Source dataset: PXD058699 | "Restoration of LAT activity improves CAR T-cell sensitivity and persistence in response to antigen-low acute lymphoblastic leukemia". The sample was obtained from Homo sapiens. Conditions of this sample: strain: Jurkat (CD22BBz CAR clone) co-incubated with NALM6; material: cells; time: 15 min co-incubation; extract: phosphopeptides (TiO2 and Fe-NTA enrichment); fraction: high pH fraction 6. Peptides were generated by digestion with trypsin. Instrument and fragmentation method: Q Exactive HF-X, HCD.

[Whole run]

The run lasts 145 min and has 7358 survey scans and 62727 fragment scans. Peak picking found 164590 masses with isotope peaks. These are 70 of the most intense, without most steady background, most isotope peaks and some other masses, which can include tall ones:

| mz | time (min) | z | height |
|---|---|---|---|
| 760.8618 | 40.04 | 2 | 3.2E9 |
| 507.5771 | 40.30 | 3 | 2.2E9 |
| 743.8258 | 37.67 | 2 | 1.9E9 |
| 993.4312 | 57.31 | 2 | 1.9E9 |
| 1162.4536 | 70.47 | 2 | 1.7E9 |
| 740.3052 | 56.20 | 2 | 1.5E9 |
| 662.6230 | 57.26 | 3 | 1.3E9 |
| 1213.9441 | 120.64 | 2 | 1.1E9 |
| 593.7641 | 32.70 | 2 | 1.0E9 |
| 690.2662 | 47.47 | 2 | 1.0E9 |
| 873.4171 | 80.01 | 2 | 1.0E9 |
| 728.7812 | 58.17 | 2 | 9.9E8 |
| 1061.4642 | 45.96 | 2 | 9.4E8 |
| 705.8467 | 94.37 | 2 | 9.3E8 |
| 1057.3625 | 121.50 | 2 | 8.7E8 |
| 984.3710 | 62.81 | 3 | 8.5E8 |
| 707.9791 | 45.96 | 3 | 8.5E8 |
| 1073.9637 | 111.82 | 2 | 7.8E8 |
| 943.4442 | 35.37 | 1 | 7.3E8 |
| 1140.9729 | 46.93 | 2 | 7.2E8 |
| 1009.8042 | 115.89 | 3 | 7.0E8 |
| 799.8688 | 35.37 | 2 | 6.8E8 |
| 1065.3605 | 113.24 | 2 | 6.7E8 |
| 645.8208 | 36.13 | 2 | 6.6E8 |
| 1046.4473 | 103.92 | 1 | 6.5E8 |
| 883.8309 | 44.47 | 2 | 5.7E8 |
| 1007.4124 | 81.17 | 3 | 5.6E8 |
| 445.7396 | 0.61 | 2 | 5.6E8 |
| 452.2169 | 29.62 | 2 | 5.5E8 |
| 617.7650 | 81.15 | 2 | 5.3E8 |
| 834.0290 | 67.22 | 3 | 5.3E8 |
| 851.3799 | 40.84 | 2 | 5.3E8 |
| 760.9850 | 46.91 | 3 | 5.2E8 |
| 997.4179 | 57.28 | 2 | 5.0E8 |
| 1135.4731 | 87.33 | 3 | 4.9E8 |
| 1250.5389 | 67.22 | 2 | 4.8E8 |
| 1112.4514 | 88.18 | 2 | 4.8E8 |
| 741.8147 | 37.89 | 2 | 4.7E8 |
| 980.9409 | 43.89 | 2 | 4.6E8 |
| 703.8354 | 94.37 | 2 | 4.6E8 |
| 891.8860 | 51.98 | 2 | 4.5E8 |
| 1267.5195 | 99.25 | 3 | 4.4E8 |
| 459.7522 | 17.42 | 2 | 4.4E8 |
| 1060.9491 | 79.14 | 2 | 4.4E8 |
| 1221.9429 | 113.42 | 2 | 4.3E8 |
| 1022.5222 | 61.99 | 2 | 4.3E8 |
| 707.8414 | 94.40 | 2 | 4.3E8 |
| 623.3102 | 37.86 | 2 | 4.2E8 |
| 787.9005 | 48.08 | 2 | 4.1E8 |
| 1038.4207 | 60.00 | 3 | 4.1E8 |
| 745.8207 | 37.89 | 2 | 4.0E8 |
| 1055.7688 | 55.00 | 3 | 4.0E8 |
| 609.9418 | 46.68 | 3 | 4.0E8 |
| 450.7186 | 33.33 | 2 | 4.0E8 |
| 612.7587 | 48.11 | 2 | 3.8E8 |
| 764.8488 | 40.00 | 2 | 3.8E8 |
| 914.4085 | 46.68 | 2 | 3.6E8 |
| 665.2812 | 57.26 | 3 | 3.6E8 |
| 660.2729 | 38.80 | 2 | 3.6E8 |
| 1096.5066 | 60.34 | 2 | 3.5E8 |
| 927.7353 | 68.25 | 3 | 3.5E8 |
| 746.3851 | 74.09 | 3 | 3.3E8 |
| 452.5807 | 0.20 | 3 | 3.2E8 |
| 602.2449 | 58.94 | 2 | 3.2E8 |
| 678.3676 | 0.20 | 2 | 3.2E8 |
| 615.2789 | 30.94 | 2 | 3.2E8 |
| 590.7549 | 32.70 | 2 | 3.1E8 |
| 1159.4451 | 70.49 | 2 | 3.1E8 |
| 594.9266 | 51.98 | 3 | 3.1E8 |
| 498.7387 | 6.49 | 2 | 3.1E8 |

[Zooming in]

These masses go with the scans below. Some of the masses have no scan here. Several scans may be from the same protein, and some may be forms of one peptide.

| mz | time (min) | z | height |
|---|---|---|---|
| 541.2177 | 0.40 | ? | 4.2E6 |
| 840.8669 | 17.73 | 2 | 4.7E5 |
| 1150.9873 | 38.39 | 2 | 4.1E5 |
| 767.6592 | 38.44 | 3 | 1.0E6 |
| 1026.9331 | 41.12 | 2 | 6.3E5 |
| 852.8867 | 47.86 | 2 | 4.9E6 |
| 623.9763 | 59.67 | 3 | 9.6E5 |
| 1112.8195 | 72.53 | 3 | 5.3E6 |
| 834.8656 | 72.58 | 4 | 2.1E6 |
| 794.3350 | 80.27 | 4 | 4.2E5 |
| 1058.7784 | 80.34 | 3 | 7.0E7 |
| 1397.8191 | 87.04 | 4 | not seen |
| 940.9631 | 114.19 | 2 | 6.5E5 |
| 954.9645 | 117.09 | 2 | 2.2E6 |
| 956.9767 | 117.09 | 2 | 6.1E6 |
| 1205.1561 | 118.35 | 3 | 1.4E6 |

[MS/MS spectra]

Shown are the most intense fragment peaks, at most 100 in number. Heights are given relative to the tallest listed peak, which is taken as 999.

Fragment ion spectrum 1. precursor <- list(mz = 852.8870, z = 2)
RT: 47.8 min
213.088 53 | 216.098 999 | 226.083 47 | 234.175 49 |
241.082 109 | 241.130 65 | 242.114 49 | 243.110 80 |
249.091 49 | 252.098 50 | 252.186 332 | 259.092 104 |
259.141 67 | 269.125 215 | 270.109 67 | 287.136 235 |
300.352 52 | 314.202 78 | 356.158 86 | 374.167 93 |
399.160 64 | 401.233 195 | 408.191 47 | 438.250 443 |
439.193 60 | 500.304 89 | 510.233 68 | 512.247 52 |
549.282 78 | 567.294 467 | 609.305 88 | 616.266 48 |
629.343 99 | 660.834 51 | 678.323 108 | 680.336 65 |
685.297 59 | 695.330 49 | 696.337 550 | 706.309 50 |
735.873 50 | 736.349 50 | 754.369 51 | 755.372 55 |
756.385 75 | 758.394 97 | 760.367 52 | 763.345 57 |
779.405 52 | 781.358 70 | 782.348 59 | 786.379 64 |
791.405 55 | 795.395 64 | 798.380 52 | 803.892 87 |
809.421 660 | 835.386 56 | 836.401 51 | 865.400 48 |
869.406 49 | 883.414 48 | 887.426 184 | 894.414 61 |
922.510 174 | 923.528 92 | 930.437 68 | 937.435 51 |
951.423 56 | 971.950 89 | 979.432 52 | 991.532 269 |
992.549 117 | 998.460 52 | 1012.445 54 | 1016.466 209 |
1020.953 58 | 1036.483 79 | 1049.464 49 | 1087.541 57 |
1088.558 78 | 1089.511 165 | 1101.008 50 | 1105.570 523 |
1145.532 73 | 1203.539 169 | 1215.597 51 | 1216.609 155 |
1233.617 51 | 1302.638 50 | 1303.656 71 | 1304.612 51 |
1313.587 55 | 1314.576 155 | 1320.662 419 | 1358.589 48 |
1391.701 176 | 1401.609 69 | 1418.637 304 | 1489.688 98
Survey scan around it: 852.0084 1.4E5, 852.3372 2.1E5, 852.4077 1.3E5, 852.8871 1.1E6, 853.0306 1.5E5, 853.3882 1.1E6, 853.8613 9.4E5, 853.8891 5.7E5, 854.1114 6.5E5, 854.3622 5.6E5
ID: NTASQNS[+79.9663]ILEEGETK[+4.0251]
Estimated confidence: firm, 99%
Competing matches: none close
Ions assigned:
ion	m/z
y2	252.186
y4	438.250
y5	567.294
y6	696.337
y7	809.421
y8	922.510
y9	1089.511
y10	1203.539
y12	1418.637
y13	1489.688
b2	216.098
b3	287.136
b4	374.167
b6	616.266
y2-H2O	234.175
y5-H2O	549.282
y6-H2O	678.323
y7-H2O	791.405
y9-H3PO4	991.532
y10-H3PO4	1105.570
y11-H3PO4	1233.617
y11-H2O	1313.587
y11-NH3	1314.576
y12-H3PO4	1320.662
y12-NH3	1401.609
y12-H3PO4^2	660.834
y13-H3PO4	1391.701
b3-H2O	269.125
b3-NH3	270.109
b4-H2O	356.158
b7-H3PO4	685.297
b8-H3PO4	798.380
a3	259.141
prec-H3PO4^2	803.892
internal EE-H2O	241.082
internal QN	243.110
internal EE	259.092

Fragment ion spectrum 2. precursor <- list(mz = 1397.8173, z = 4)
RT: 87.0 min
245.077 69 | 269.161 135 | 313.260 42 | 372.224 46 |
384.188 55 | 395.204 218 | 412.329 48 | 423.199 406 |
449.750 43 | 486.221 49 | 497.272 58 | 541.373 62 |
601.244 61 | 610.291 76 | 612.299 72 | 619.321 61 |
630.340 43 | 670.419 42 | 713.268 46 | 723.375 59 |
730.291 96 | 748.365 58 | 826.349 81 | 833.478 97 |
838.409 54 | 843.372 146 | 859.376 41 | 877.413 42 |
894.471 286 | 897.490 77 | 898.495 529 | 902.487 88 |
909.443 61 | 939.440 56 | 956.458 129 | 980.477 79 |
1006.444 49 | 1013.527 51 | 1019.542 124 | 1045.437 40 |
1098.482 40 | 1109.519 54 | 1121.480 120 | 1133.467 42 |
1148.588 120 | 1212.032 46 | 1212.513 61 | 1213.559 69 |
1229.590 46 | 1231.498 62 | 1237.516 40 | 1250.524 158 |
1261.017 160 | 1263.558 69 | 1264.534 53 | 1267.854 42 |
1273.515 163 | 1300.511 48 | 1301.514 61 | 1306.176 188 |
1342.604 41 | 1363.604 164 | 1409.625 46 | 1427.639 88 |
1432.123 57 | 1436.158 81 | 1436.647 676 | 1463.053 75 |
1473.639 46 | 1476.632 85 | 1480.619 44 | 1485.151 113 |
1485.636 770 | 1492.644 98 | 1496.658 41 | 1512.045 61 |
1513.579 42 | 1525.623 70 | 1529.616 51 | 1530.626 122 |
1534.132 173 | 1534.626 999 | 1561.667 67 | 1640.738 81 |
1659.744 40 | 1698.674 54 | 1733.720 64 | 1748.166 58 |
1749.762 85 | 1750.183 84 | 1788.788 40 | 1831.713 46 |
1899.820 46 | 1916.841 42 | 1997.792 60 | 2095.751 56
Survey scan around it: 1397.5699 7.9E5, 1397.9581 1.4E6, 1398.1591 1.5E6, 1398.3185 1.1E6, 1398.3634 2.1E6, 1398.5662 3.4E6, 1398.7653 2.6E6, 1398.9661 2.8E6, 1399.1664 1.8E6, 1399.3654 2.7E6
ID: unknown

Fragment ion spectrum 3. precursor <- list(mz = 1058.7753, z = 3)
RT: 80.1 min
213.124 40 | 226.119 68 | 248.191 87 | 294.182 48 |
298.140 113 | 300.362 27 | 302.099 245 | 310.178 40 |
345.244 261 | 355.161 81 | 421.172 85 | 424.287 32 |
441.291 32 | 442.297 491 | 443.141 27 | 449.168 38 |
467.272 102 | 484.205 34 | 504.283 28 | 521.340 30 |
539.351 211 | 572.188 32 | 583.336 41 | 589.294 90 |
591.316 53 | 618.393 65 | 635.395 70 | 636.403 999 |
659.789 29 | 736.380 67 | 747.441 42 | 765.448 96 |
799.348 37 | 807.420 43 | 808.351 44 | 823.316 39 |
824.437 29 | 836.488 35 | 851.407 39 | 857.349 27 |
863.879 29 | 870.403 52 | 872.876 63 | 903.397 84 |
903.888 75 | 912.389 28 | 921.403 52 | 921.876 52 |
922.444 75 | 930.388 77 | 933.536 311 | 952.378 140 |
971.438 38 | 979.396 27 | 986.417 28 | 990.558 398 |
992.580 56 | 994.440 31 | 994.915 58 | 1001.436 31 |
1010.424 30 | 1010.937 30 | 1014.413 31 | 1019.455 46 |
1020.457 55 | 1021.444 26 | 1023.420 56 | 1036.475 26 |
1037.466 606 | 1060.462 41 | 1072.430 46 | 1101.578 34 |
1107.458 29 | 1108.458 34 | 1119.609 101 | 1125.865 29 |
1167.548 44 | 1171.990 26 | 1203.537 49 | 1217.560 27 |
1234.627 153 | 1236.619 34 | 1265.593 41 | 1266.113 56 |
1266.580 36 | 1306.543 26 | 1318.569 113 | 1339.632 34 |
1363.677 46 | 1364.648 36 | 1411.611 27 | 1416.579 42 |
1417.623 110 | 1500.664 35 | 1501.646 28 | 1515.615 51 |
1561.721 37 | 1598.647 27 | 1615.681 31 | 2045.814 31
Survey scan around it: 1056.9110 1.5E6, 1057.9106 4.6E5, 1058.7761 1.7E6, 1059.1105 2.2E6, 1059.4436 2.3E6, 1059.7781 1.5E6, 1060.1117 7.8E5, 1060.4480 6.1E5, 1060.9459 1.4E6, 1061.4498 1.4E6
ID: ADDFPVR[+6.0201]DDPS[+79.9663]DVT[+79.9663]DEDEGPAEPPPPPK[+4.0251]
Estimated confidence: firm, 99%
Competing matches: none close
Ions assigned:
ion	m/z
y2	248.191
y3	345.244
y4	442.297
y5	539.351
y6	636.403
y7	765.448
y8	836.488
y9	933.536
y9^2	467.272
y10	990.558
y11	1119.609
y12	1234.627
y13	1363.677
b3	302.099
b4	449.168
b8	922.444
b9	1037.466
b13	1515.615
y4-H2O	424.287
y7-H2O	747.441
y23-NH3^2	1306.543
b9-H2O	1019.455
b11-H3PO4	1203.537
b12-H3PO4	1318.569
b12-H3PO4^2	659.789
b13-H3PO4	1417.623
b14-H3PO4	1598.647
b15-H3PO4^2	857.349
a4	421.172
internal GPA	226.119
internal PAE	298.140
internal EGPA	355.161
b9-H2O isotope	1020.457

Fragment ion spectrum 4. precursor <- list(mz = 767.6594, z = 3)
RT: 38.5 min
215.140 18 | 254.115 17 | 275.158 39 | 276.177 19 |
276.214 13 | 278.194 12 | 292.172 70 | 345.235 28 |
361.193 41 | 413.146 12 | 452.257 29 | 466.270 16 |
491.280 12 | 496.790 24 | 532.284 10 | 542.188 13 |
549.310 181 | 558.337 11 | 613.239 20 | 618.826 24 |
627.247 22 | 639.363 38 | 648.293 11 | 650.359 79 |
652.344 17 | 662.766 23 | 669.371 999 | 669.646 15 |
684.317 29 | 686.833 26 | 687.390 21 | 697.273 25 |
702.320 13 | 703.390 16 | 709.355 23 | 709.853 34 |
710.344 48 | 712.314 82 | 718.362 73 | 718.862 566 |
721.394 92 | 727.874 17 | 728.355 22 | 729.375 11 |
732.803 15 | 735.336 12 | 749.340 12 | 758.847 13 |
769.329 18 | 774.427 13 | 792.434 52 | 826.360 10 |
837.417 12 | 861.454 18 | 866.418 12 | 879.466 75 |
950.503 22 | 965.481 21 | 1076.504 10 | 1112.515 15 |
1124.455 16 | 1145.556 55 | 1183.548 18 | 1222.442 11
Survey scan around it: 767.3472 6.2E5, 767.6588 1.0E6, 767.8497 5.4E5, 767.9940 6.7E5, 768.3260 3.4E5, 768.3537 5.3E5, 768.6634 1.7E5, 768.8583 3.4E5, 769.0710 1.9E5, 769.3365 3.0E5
ID: R[+6.0201]ES[+79.9663]PGVGGGS[+79.9663]GDEASAATPPSSR[+6.0201]
Estimated confidence: firm, 99%
Competing matches: none close
Ions assigned:
ion	m/z
y4	452.257
y5	549.310
y5^2	275.158
y6	650.359
y7	721.394
y8	792.434
y9	879.466
y10	950.503
b2	292.172
b5	613.239
b6	712.314
b7	769.329
b8	826.360
y5-NH3	532.284
y7-H2O	703.390
y8-H2O	774.427
y9-H2O	861.454
b12-H3PO4	1124.455
b13-H3PO4^2	627.247
b14-H3PO4^2	662.766
a6	684.317

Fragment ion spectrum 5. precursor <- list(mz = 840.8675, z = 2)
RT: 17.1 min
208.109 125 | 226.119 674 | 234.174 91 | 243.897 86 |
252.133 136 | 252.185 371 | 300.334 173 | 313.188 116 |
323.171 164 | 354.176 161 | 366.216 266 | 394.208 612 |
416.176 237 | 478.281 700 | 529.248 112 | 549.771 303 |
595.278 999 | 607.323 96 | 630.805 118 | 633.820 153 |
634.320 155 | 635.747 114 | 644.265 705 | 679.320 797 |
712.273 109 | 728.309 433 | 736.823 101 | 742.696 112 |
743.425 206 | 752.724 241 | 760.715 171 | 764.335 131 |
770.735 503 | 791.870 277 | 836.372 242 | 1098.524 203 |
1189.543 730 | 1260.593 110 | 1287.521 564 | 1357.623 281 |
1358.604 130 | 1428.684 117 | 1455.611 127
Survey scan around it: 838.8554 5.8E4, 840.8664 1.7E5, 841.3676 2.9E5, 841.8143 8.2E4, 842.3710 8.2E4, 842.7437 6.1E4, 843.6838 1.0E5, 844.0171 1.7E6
ID: GPAPAPQQC[+57.0215]S[+79.9663]EPETK[+4.0251]
Estimated confidence: firm, 99%
Competing matches: none close
Ions assigned:
ion	m/z
y2	252.185
y4	478.281
y5	607.323
y10	1287.521
y10^2	644.265
y12	1455.611
y12^2	728.309
b3	226.119
b4	323.171
b5	394.208
y2-H2O	234.174
y7-H3PO4	836.372
y10-H3PO4	1189.543
y10-H3PO4^2	595.278
y10-NH3^2	635.747
y12-H3PO4	1357.623
y12-H3PO4^2	679.320
y13-H3PO4	1428.684
b3-H2O	208.109
a5	366.216
prec-H3PO4^2	791.870
internal PQQ	354.176

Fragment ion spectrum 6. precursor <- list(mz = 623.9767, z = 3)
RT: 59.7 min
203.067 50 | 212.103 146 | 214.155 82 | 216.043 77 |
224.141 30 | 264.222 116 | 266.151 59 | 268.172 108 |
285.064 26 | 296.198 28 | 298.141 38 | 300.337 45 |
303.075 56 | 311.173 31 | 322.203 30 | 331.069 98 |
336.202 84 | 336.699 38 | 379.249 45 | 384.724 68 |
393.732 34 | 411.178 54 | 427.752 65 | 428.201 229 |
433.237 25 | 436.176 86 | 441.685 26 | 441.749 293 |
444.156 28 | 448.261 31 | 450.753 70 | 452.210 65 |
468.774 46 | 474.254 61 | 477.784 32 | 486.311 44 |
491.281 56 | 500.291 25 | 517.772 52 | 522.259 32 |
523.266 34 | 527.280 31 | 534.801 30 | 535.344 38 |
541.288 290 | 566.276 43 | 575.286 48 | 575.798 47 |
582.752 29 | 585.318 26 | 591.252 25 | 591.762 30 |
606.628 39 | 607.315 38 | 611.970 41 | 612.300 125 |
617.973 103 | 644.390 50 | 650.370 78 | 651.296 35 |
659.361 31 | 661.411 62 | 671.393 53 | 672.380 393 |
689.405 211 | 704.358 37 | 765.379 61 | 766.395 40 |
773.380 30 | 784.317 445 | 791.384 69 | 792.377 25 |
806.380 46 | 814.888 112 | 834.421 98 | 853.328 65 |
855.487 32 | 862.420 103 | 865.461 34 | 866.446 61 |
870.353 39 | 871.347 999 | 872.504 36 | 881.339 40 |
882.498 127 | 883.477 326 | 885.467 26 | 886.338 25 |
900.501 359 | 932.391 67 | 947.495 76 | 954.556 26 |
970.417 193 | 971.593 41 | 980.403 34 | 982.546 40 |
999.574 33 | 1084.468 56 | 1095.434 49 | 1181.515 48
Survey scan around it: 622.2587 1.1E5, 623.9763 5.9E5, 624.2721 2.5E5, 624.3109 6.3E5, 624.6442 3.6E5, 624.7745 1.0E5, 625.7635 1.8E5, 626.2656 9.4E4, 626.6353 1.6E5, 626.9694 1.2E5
ID: QLVR[+6.0201]GEPNVSY[+79.9663]IC[+57.0215]SR[+6.0201]
Estimated confidence: firm, 98%
Competing matches: none close
Ions assigned:
ion	m/z
y2	268.172
y3	428.201
y4	541.288
y5	784.317
y6	871.347
y6^2	436.176
y7	970.417
y8	1084.468
y9	1181.515
y9^2	591.252
y13^2	814.888
b6	689.405
b7^2	393.732
b8	900.501
b8^2	450.753
b9	999.574
b9^2	500.291
y3-NH3	411.178
y6-H2O	853.328
y9-NH3^2	582.752
y13-NH3^2	806.380
y14-H2O^2	862.420
b2-H2O	224.141
b4-NH3	486.311
b6-H2O	671.393
b6-NH3	672.380
b6-H2O^2	336.202
b7-H2O^2	384.724
b8-H2O	882.498
b8-NH3	883.477
b8-H2O^2	441.749
b9-NH3	982.546
b9-H2O^2	491.281
b10-H2O^2	534.801
a2	214.155
a6	661.411
a8	872.504
prec-H2O^3	617.973
internal PN	212.103
internal SY[+79.9663]-CO	303.075
internal PNV	311.173
internal SY[+79.9663]	331.069
internal SY[+79.9663]I	444.156
internal VR[+6.0201]GE	448.261
imm(Y(ph))	216.043

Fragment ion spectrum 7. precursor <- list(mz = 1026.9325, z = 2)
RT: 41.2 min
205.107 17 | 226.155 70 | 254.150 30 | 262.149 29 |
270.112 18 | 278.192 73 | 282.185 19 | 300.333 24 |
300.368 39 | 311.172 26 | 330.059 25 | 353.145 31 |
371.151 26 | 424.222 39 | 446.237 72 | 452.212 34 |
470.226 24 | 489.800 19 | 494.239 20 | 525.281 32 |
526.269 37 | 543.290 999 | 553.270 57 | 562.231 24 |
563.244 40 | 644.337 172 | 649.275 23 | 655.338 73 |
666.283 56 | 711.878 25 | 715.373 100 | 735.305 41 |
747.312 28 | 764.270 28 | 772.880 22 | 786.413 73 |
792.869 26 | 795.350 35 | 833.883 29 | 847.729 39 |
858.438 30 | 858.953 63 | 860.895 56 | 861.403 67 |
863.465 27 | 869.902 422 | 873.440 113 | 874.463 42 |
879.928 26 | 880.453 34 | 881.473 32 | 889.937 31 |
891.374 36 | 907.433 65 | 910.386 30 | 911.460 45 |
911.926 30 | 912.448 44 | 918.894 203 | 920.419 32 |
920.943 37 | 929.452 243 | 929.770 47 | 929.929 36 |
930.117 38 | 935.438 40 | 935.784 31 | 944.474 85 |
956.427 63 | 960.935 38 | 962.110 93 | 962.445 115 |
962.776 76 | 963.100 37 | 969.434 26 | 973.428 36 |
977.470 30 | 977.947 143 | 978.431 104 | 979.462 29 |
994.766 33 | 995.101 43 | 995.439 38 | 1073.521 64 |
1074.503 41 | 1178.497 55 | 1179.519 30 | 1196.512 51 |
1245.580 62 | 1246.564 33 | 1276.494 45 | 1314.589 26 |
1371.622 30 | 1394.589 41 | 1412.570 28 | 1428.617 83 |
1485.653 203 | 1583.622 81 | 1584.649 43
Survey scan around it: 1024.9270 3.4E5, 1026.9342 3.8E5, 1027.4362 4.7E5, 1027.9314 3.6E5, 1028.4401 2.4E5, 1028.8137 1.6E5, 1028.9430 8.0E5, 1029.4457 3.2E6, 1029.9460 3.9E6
ID: ESPGVGGGS[+79.9663]GDEASAATPPSSR
Estimated confidence: firm, 99%
Competing matches: none close
Ions assigned:
ion	m/z
y2	262.149
y4	446.237
y5	543.290
y6	644.337
y7	715.373
y8	786.413
y9	873.440
y10	944.474
y11	1073.521
y13	1245.580
y14	1412.570
y15^2	735.305
y17	1583.622
y20^2	918.894
b4	371.151
b5	470.226
y5-H2O	525.281
y5-NH3	526.269
y14-H3PO4	1314.589
y15-H3PO4	1371.622
y16-H3PO4	1428.617
y17-H3PO4	1485.653
y18-H3PO4^2	792.869
y20-H3PO4^2	869.902
y20-NH3^2	910.386
b4-H2O	353.145
b5-H2O	452.212
prec-H3PO4^2	977.947
internal PGV	254.150
internal PGVG	311.172

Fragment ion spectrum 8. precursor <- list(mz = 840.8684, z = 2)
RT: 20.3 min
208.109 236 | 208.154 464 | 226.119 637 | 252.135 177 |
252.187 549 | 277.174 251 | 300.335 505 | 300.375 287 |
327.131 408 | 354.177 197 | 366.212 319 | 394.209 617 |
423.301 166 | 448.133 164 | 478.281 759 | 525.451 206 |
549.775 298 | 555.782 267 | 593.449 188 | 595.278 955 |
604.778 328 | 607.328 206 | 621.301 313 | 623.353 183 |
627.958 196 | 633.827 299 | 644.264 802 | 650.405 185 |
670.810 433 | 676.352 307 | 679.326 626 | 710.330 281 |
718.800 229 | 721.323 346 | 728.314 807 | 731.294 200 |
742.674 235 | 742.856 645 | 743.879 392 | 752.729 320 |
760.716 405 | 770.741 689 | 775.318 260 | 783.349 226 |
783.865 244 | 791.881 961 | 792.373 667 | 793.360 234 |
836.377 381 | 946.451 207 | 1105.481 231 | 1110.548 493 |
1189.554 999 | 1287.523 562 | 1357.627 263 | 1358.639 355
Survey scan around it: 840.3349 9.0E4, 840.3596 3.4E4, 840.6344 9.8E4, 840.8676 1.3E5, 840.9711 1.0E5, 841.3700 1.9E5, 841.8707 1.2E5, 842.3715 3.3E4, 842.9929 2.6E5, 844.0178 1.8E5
The same precursor as scan 5, but 3 min later. Shared peaks include scan 5's b3, b5, y2, y4, y5, y10, y10^2 and y12^2.
ID: GPAPAPQQC[+57.0215]S[+79.9663]EPETK[+4.0251]
Estimated confidence: firm, 99%
Competing matches: none close
Ions assigned:
ion	m/z
y2	252.187
y4	478.281
y5	607.328
y10	1287.523
y10^2	644.264
y12^2	728.314
b3	226.119
b5	394.209
y6-H3PO4	676.352
y7-H3PO4	836.377
y10-H3PO4	1189.554
y10-H3PO4^2	595.278
y12-H3PO4	1357.627
y12-H3PO4^2	679.326
b3-H2O	208.109
b11-H3PO4	1105.481
a5	366.212
prec-H3PO4^2	791.881
internal PQQ	354.177
y12-H3PO4 isotope	1358.639

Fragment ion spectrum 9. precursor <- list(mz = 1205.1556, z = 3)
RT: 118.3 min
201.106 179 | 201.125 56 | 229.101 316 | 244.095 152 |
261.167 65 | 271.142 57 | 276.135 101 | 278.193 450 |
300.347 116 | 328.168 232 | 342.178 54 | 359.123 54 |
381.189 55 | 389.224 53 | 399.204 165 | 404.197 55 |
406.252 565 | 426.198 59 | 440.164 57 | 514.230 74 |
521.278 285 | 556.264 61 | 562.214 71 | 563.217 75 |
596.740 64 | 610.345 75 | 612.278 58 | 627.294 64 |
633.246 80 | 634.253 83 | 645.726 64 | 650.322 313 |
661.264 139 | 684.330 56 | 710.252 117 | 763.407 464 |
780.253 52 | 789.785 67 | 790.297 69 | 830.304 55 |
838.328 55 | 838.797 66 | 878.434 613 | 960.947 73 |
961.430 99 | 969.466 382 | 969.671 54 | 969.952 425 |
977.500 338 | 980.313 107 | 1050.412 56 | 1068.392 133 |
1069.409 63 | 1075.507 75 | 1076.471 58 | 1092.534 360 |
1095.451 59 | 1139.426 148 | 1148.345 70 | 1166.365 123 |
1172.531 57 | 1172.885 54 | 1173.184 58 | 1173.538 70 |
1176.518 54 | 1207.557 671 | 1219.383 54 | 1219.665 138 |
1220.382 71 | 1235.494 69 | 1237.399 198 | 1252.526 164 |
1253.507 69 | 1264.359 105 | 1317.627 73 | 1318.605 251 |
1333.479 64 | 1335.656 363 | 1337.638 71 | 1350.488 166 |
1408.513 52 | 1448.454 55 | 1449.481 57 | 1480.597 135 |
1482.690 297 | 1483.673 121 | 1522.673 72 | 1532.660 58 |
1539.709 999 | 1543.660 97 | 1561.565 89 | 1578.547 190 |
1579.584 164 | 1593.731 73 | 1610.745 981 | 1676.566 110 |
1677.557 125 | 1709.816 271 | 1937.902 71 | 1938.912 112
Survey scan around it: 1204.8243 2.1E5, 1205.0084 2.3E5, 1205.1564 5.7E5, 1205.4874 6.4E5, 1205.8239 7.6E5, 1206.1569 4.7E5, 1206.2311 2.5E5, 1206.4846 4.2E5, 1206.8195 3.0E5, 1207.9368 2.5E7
ID: AAQQDS[+79.9663]DS[+79.9663]DGEALGGNPMVAGFQDDVDLEDQPR[+6.0201]
Estimated confidence: firm, 99%
Competing matches: none close
Ions assigned:
ion	m/z
y2	278.193
y3	406.252
y4	521.278
y5	650.322
y6	763.407
y7	878.434
y8	977.500
y9	1092.534
y10	1207.557
y12	1482.690
y13	1539.709
y14	1610.745
y15	1709.816
y17	1937.902
y17^2	969.466
b3	271.142
b4	399.204
b5	514.230
b11	1264.359
b13	1448.454
b16	1676.566
y2-NH3	261.167
y3-NH3	389.224
y9-NH3	1075.507
y11-H2O	1317.627
y11-NH3	1318.605
y13-NH3	1522.673
y14-NH3	1593.731
y17-NH3^2	960.947
b4-H2O	381.189
b9-H3PO4	980.313
b11-H3PO4	1166.365
b12-H3PO4	1237.399
b13-H3PO4	1350.488
internal PM-CO	201.106
internal PM	229.101
internal QD	244.095
internal FQ	276.135
internal PMV	328.168
internal LGGN	342.178
internal QDD	359.123
internal AGFQ	404.197
b16 isotope	1677.557
y17 isotope	1938.912

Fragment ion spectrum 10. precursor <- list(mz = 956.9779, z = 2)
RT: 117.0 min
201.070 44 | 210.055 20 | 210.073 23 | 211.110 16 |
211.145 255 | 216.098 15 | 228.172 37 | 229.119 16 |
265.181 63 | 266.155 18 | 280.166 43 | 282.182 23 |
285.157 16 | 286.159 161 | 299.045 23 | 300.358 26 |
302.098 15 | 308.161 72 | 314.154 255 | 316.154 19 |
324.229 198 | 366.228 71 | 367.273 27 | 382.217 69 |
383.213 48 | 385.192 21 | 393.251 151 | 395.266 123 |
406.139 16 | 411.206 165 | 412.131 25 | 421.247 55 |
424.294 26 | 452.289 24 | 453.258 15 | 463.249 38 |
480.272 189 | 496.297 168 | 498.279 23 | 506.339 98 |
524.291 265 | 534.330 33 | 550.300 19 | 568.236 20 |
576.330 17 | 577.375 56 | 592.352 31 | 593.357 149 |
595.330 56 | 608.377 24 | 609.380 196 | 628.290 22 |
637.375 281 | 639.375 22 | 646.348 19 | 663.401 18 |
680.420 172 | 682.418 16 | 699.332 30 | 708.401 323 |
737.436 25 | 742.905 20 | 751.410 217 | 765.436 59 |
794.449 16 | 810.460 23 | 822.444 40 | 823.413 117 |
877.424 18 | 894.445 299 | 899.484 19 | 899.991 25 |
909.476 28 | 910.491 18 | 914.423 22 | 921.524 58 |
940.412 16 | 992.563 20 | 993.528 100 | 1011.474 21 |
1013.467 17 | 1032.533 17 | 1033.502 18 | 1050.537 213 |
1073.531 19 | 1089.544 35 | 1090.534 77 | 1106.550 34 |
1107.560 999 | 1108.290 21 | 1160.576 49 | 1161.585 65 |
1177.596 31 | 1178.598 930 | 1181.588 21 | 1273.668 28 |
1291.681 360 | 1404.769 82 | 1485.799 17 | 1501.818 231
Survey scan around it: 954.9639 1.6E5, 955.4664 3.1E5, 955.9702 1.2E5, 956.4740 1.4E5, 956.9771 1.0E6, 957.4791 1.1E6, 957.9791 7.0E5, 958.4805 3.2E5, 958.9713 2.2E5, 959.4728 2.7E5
ID: MS[+79.9663]LPLLAGGVADDINTNK[+4.0251]
Estimated confidence: firm, 99%
Competing matches: none close
Ions assigned:
ion	m/z
y2	265.181
y3	366.228
y4	480.272
y5	593.357
y7	823.413
y8	894.445
y9	993.528
y10	1050.537
y11	1107.560
y12	1178.598
y13	1291.681
y13^2	646.348
y14	1404.769
y15	1501.818
y15^2	751.410
b2	299.045
b3	412.131
b11	1090.534
y4-NH3	463.249
y5-NH3	576.330
y8-NH3	877.424
y10-H2O	1032.533
y10-NH3	1033.502
y11-H2O	1089.544
y12-H2O	1160.576
y13-H2O	1273.668
y15-NH3^2	742.905
b2-H3PO4	201.070
b3-H3PO4	314.154
b4-H3PO4	411.206
b5-H3PO4	524.291
b6-H3PO4	637.375
b8-H3PO4	765.436
b10-H3PO4	921.524
b11-H3PO4	992.563
internal LP	211.145
internal NT	216.098
internal DI	229.119
internal AGGV	285.157
internal ADD	302.098
internal LPL	324.229
internal PLLA	395.266
internal PLLAG	452.289
y12-H2O isotope	1161.585

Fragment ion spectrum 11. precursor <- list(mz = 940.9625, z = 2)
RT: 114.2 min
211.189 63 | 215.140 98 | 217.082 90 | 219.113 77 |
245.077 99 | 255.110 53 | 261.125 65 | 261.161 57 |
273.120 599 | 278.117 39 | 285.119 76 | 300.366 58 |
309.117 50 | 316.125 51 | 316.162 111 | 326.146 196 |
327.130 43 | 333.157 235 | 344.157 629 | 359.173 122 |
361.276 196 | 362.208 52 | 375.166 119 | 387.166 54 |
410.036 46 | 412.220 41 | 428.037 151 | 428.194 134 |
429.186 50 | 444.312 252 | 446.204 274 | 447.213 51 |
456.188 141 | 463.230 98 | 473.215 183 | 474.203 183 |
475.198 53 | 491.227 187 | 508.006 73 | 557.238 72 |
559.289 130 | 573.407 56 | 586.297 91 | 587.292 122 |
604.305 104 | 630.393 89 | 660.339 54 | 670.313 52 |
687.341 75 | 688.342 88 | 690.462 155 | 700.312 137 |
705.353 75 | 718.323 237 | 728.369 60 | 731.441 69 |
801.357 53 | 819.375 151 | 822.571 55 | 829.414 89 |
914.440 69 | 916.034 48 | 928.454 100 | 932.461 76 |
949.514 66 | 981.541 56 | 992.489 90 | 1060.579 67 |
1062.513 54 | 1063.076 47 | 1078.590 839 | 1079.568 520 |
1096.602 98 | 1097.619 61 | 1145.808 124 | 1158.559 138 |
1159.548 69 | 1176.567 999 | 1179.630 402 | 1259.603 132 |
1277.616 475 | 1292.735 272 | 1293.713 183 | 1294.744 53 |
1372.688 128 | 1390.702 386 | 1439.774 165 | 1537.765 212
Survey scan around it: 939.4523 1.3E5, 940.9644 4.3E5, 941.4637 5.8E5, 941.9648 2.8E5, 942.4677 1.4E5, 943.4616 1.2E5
ID: SANAFLTPSYTWT[+79.9663]PLK[+4.0251]
Estimated confidence: firm, 99%
Competing matches: none close
Ions assigned:
ion	m/z
y3	361.276
y5	728.369
y6	829.414
y7	992.489
y9	1176.567
y10	1277.616
y11	1390.702
y12	1537.765
b3	273.120
b4	344.157
b5	491.227
b6	604.305
b7	705.353
y4-H3PO4	444.312
y5-H3PO4	630.393
y6-H3PO4	731.441
y8-H3PO4	981.541
y9-H3PO4	1078.590
y9-H2O	1158.559
y9-NH3	1159.548
y10-H3PO4	1179.630
y10-H2O	1259.603
y11-H3PO4	1292.735
y11-H2O	1372.688
y12-H3PO4	1439.774
b3-H2O	255.110
b4-H2O	326.146
b4-NH3	327.130
b5-H2O	473.215
b5-NH3	474.203
b6-H2O	586.297
b6-NH3	587.292
b7-H2O	687.341
b7-NH3	688.342
a4	316.162
a5	463.230
prec-NH3^2	932.461
internal LT	215.140
internal AF	219.113
internal FL	261.161
internal NAF	333.157
internal FLT	362.208

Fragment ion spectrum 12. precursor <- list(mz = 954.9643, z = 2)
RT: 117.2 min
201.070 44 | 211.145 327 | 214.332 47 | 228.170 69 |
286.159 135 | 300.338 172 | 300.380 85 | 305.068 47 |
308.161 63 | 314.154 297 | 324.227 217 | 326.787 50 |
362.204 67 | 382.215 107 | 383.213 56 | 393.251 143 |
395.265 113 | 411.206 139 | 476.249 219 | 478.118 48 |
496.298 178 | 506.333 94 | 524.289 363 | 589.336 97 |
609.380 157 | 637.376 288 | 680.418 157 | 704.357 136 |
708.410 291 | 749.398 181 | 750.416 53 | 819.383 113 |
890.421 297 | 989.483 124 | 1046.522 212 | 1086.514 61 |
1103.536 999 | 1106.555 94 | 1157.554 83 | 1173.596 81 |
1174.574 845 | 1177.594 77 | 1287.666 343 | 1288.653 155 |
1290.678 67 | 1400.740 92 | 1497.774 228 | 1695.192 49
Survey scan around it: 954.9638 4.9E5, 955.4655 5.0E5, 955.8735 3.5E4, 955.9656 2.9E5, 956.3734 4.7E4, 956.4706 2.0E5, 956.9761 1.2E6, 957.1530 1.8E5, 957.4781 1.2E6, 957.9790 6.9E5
Against scan 10, the neutral mass is about 4.03 Da lighter. Shifted by that mass: that scan's y3 to 362.204, y4 to 476.249, y5 to 589.336, y7 to 819.383, y8 to 890.421.
ID: MS[+79.9663]LPLLAGGVADDINTNK
Estimated confidence: firm, 99%
Competing matches: none close
Ions assigned:
ion	m/z
y3	362.204
y4	476.249
y5	589.336
y6	704.357
y7	819.383
y8	890.421
y9	989.483
y10	1046.522
y11	1103.536
y12	1174.574
y13	1287.666
y14	1400.740
y15	1497.774
y15^2	749.398
y11-NH3	1086.514
y12-NH3	1157.554
b2-H3PO4	201.070
b3-H3PO4	314.154
b4-H3PO4	411.206
b5-H3PO4	524.289
b6-H3PO4	637.376
b7-H3PO4	708.410
internal LP	211.145
internal LPL	324.227
internal PLLA	395.265

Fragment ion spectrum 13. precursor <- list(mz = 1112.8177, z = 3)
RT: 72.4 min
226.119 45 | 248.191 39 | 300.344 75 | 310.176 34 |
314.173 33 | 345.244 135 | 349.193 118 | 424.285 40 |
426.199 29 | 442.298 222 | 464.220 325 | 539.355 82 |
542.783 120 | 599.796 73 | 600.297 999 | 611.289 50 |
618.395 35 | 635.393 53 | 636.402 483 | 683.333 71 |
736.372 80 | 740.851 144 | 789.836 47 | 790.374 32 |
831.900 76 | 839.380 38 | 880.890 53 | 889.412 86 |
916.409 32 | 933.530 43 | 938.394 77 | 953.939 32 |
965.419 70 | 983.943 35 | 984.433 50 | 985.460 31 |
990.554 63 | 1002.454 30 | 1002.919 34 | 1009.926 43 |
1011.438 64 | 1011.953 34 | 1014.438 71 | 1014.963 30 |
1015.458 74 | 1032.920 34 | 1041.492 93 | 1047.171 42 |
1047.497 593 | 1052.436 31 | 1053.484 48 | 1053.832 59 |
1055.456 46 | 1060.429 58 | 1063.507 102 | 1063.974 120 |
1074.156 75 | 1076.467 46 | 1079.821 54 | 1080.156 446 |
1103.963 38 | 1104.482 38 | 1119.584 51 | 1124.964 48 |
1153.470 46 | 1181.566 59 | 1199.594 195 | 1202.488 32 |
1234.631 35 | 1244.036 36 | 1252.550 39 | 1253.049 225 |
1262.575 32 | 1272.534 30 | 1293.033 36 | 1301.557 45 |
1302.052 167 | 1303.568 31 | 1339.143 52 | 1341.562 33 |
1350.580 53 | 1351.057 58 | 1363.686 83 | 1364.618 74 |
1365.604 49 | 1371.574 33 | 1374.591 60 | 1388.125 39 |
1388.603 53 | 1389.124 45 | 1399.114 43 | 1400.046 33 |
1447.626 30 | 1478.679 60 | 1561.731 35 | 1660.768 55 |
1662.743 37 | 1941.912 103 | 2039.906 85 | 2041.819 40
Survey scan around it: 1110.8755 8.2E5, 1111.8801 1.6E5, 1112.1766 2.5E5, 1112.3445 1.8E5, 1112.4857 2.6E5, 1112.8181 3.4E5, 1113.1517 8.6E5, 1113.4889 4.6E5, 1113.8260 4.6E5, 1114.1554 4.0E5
Against scan 3, this peptide measures about 162.13 Da heavier. Recurring here: that scan's y3, y4, y5, y6, y9, y10, y12 and y13. Moved by the same mass: that scan's b3 to 464.220 (b4 here), b4 to 611.289 (b5 here), b9 to 1199.594 (b10 here).
ID: R[+6.0201]ADDFPVR[+6.0201]DDPS[+79.9663]DVT[+79.9663]DEDEGPAEPPPPPK[+4.0251]
Estimated confidence: firm, 99%
Competing matches: none close
Ions assigned:
ion	m/z
y2	248.191
y3	345.244
y4	442.298
y5	539.355
y6	636.402
y9	933.530
y10	990.554
y12	1234.631
y13	1363.686
y14	1478.679
b3	349.193
b4	464.220
b5	611.289
b9^2	542.783
b10	1199.594
b10^2	600.297
b13^2	789.836
b14^2	839.380
y4-H2O	424.285
y15-H3PO4	1561.731
y19-H3PO4	2039.906
y25-H3PO4^2	1388.125
b7-NH3	790.374
b10-H2O	1181.566
b12-H3PO4^2	683.333
b13-H3PO4^2	740.851
b15-H3PO4^2	880.890
b16-H3PO4^2	938.394
b17-H3PO4^2	1002.919
b18-H3PO4^2	1060.429
b19-H3PO4^2	1124.964
b20-H3PO4^2	1153.470
b23-H3PO4^2	1302.052
b24-H3PO4^2	1350.580
b26-H3PO4^2	1447.626
prec-H3PO4^3	1080.156
internal GPA	226.119

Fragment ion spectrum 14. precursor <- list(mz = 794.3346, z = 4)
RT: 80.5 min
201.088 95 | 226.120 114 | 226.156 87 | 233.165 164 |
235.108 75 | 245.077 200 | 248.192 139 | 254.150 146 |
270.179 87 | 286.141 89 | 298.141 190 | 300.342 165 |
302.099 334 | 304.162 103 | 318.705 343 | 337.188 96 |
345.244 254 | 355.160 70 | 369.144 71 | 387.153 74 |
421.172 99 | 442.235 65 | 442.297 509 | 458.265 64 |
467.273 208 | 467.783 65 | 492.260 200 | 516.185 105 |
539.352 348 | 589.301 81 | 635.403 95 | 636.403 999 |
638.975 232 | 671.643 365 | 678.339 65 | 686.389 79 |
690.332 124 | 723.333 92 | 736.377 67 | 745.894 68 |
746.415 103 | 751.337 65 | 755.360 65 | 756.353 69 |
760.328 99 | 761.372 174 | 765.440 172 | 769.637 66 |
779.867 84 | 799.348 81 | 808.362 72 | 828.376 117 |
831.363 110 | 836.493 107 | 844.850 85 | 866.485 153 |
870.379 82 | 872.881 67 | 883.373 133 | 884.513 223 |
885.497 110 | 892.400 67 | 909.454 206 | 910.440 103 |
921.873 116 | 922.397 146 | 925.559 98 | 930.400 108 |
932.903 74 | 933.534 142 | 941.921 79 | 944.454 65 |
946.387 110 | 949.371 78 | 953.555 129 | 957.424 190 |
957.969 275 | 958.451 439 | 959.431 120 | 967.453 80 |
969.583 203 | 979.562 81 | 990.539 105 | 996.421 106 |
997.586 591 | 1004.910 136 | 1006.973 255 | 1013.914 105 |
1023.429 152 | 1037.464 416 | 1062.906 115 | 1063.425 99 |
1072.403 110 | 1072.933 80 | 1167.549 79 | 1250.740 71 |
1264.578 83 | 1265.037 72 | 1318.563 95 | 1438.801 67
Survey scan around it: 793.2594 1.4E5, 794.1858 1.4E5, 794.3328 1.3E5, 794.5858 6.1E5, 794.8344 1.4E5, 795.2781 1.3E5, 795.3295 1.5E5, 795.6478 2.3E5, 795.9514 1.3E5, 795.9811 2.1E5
Same neutral mass as scan 3, at another charge and at about the same time. The peaks in common include that scan's y3, y4, y5, y6, y7, y8, y9 and y9^2.
ID: ADDFPVR[+6.0201]DDPS[+79.9663]DVT[+79.9663]DEDEGPAEPPPPPK[+4.0251]
Estimated confidence: good, 90%
Competing matches: none close
Ions assigned:
ion	m/z
y2	248.192
y3	345.244
y4	442.297
y5	539.352
y5^2	270.179
y6	636.403
y6^2	318.705
y7	765.440
y8	836.493
y9	933.534
y9^2	467.273
b3	302.099
b9	1037.464
y9-H2O^2	458.265
b12-H3PO4	1318.563
b16-H3PO4^2	921.873
b19-H3PO4^2	1072.403
internal GPA	226.120
internal PAE	298.141
internal EGPA	355.160
internal PVR[+6.0201]DD	589.301

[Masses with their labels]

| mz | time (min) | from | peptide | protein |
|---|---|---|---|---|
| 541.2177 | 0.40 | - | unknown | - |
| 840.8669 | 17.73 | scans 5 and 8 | GPAPAPQQC[+57.0215]S[+79.9663]EPETK[+4.0251] | RABL6 |
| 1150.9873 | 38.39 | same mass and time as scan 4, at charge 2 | R[+6.0201]ES[+79.9663]PGVGGGS[+79.9663]GDEASAATPPSSR[+6.0201] | ZBTB22 |
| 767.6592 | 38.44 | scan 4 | R[+6.0201]ES[+79.9663]PGVGGGS[+79.9663]GDEASAATPPSSR[+6.0201] | ZBTB22 |
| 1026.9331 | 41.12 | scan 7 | ESPGVGGGS[+79.9663]GDEASAATPPSSR | ZBTB22 |
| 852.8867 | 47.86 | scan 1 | NTASQNS[+79.9663]ILEEGETK[+4.0251] | DLGAP5 |
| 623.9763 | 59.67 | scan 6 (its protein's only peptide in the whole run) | QLVR[+6.0201]GEPNVSY[+79.9663]IC[+57.0215]SR[+6.0201] | GSK3A (or a close relative) (rests on one peptide) |
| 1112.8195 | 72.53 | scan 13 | R[+6.0201]ADDFPVR[+6.0201]DDPS[+79.9663]DVT[+79.9663]DEDEGPAEPPPPPK[+4.0251] | RABL6 |
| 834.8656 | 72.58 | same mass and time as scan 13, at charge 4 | R[+6.0201]ADDFPVR[+6.0201]DDPS[+79.9663]DVT[+79.9663]DEDEGPAEPPPPPK[+4.0251] | RABL6 |
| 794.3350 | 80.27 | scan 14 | ADDFPVR[+6.0201]DDPS[+79.9663]DVT[+79.9663]DEDEGPAEPPPPPK[+4.0251] | RABL6 |
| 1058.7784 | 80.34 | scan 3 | ADDFPVR[+6.0201]DDPS[+79.9663]DVT[+79.9663]DEDEGPAEPPPPPK[+4.0251] | RABL6 |
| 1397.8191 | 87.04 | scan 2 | unknown | - |
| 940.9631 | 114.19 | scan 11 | SANAFLTPSYTWT[+79.9663]PLK[+4.0251] | DLGAP5 |
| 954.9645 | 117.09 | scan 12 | MS[+79.9663]LPLLAGGVADDINTNK | DLGAP5 |
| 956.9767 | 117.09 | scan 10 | MS[+79.9663]LPLLAGGVADDINTNK[+4.0251] | DLGAP5 |
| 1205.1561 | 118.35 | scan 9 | AAQQDS[+79.9663]DS[+79.9663]DGEALGGNPMVAGFQDDVDLEDQPR[+6.0201] | RABL6 |

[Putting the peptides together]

- Scans 1, 10, 11 and 12: 3 peptides of Disks large-associated protein 5 (DLGAP5, Q15398). These scans cover residues 332-347, 724-741 and 771-785 of its 846 residues.
- Scans 3, 5, 8, 9, 13 and 14: 4 peptides of Rab-like protein 6 (RABL6, Q3YEC7). These scans cover residues 420-452, 483-497 and 585-613 of its 729 residues.
- Scans 4 and 7: 2 peptides of Zinc finger and BTB domain-containing protein 22 (ZBTB22, O15209). These scans cover residues 590-612 of its 634 residues.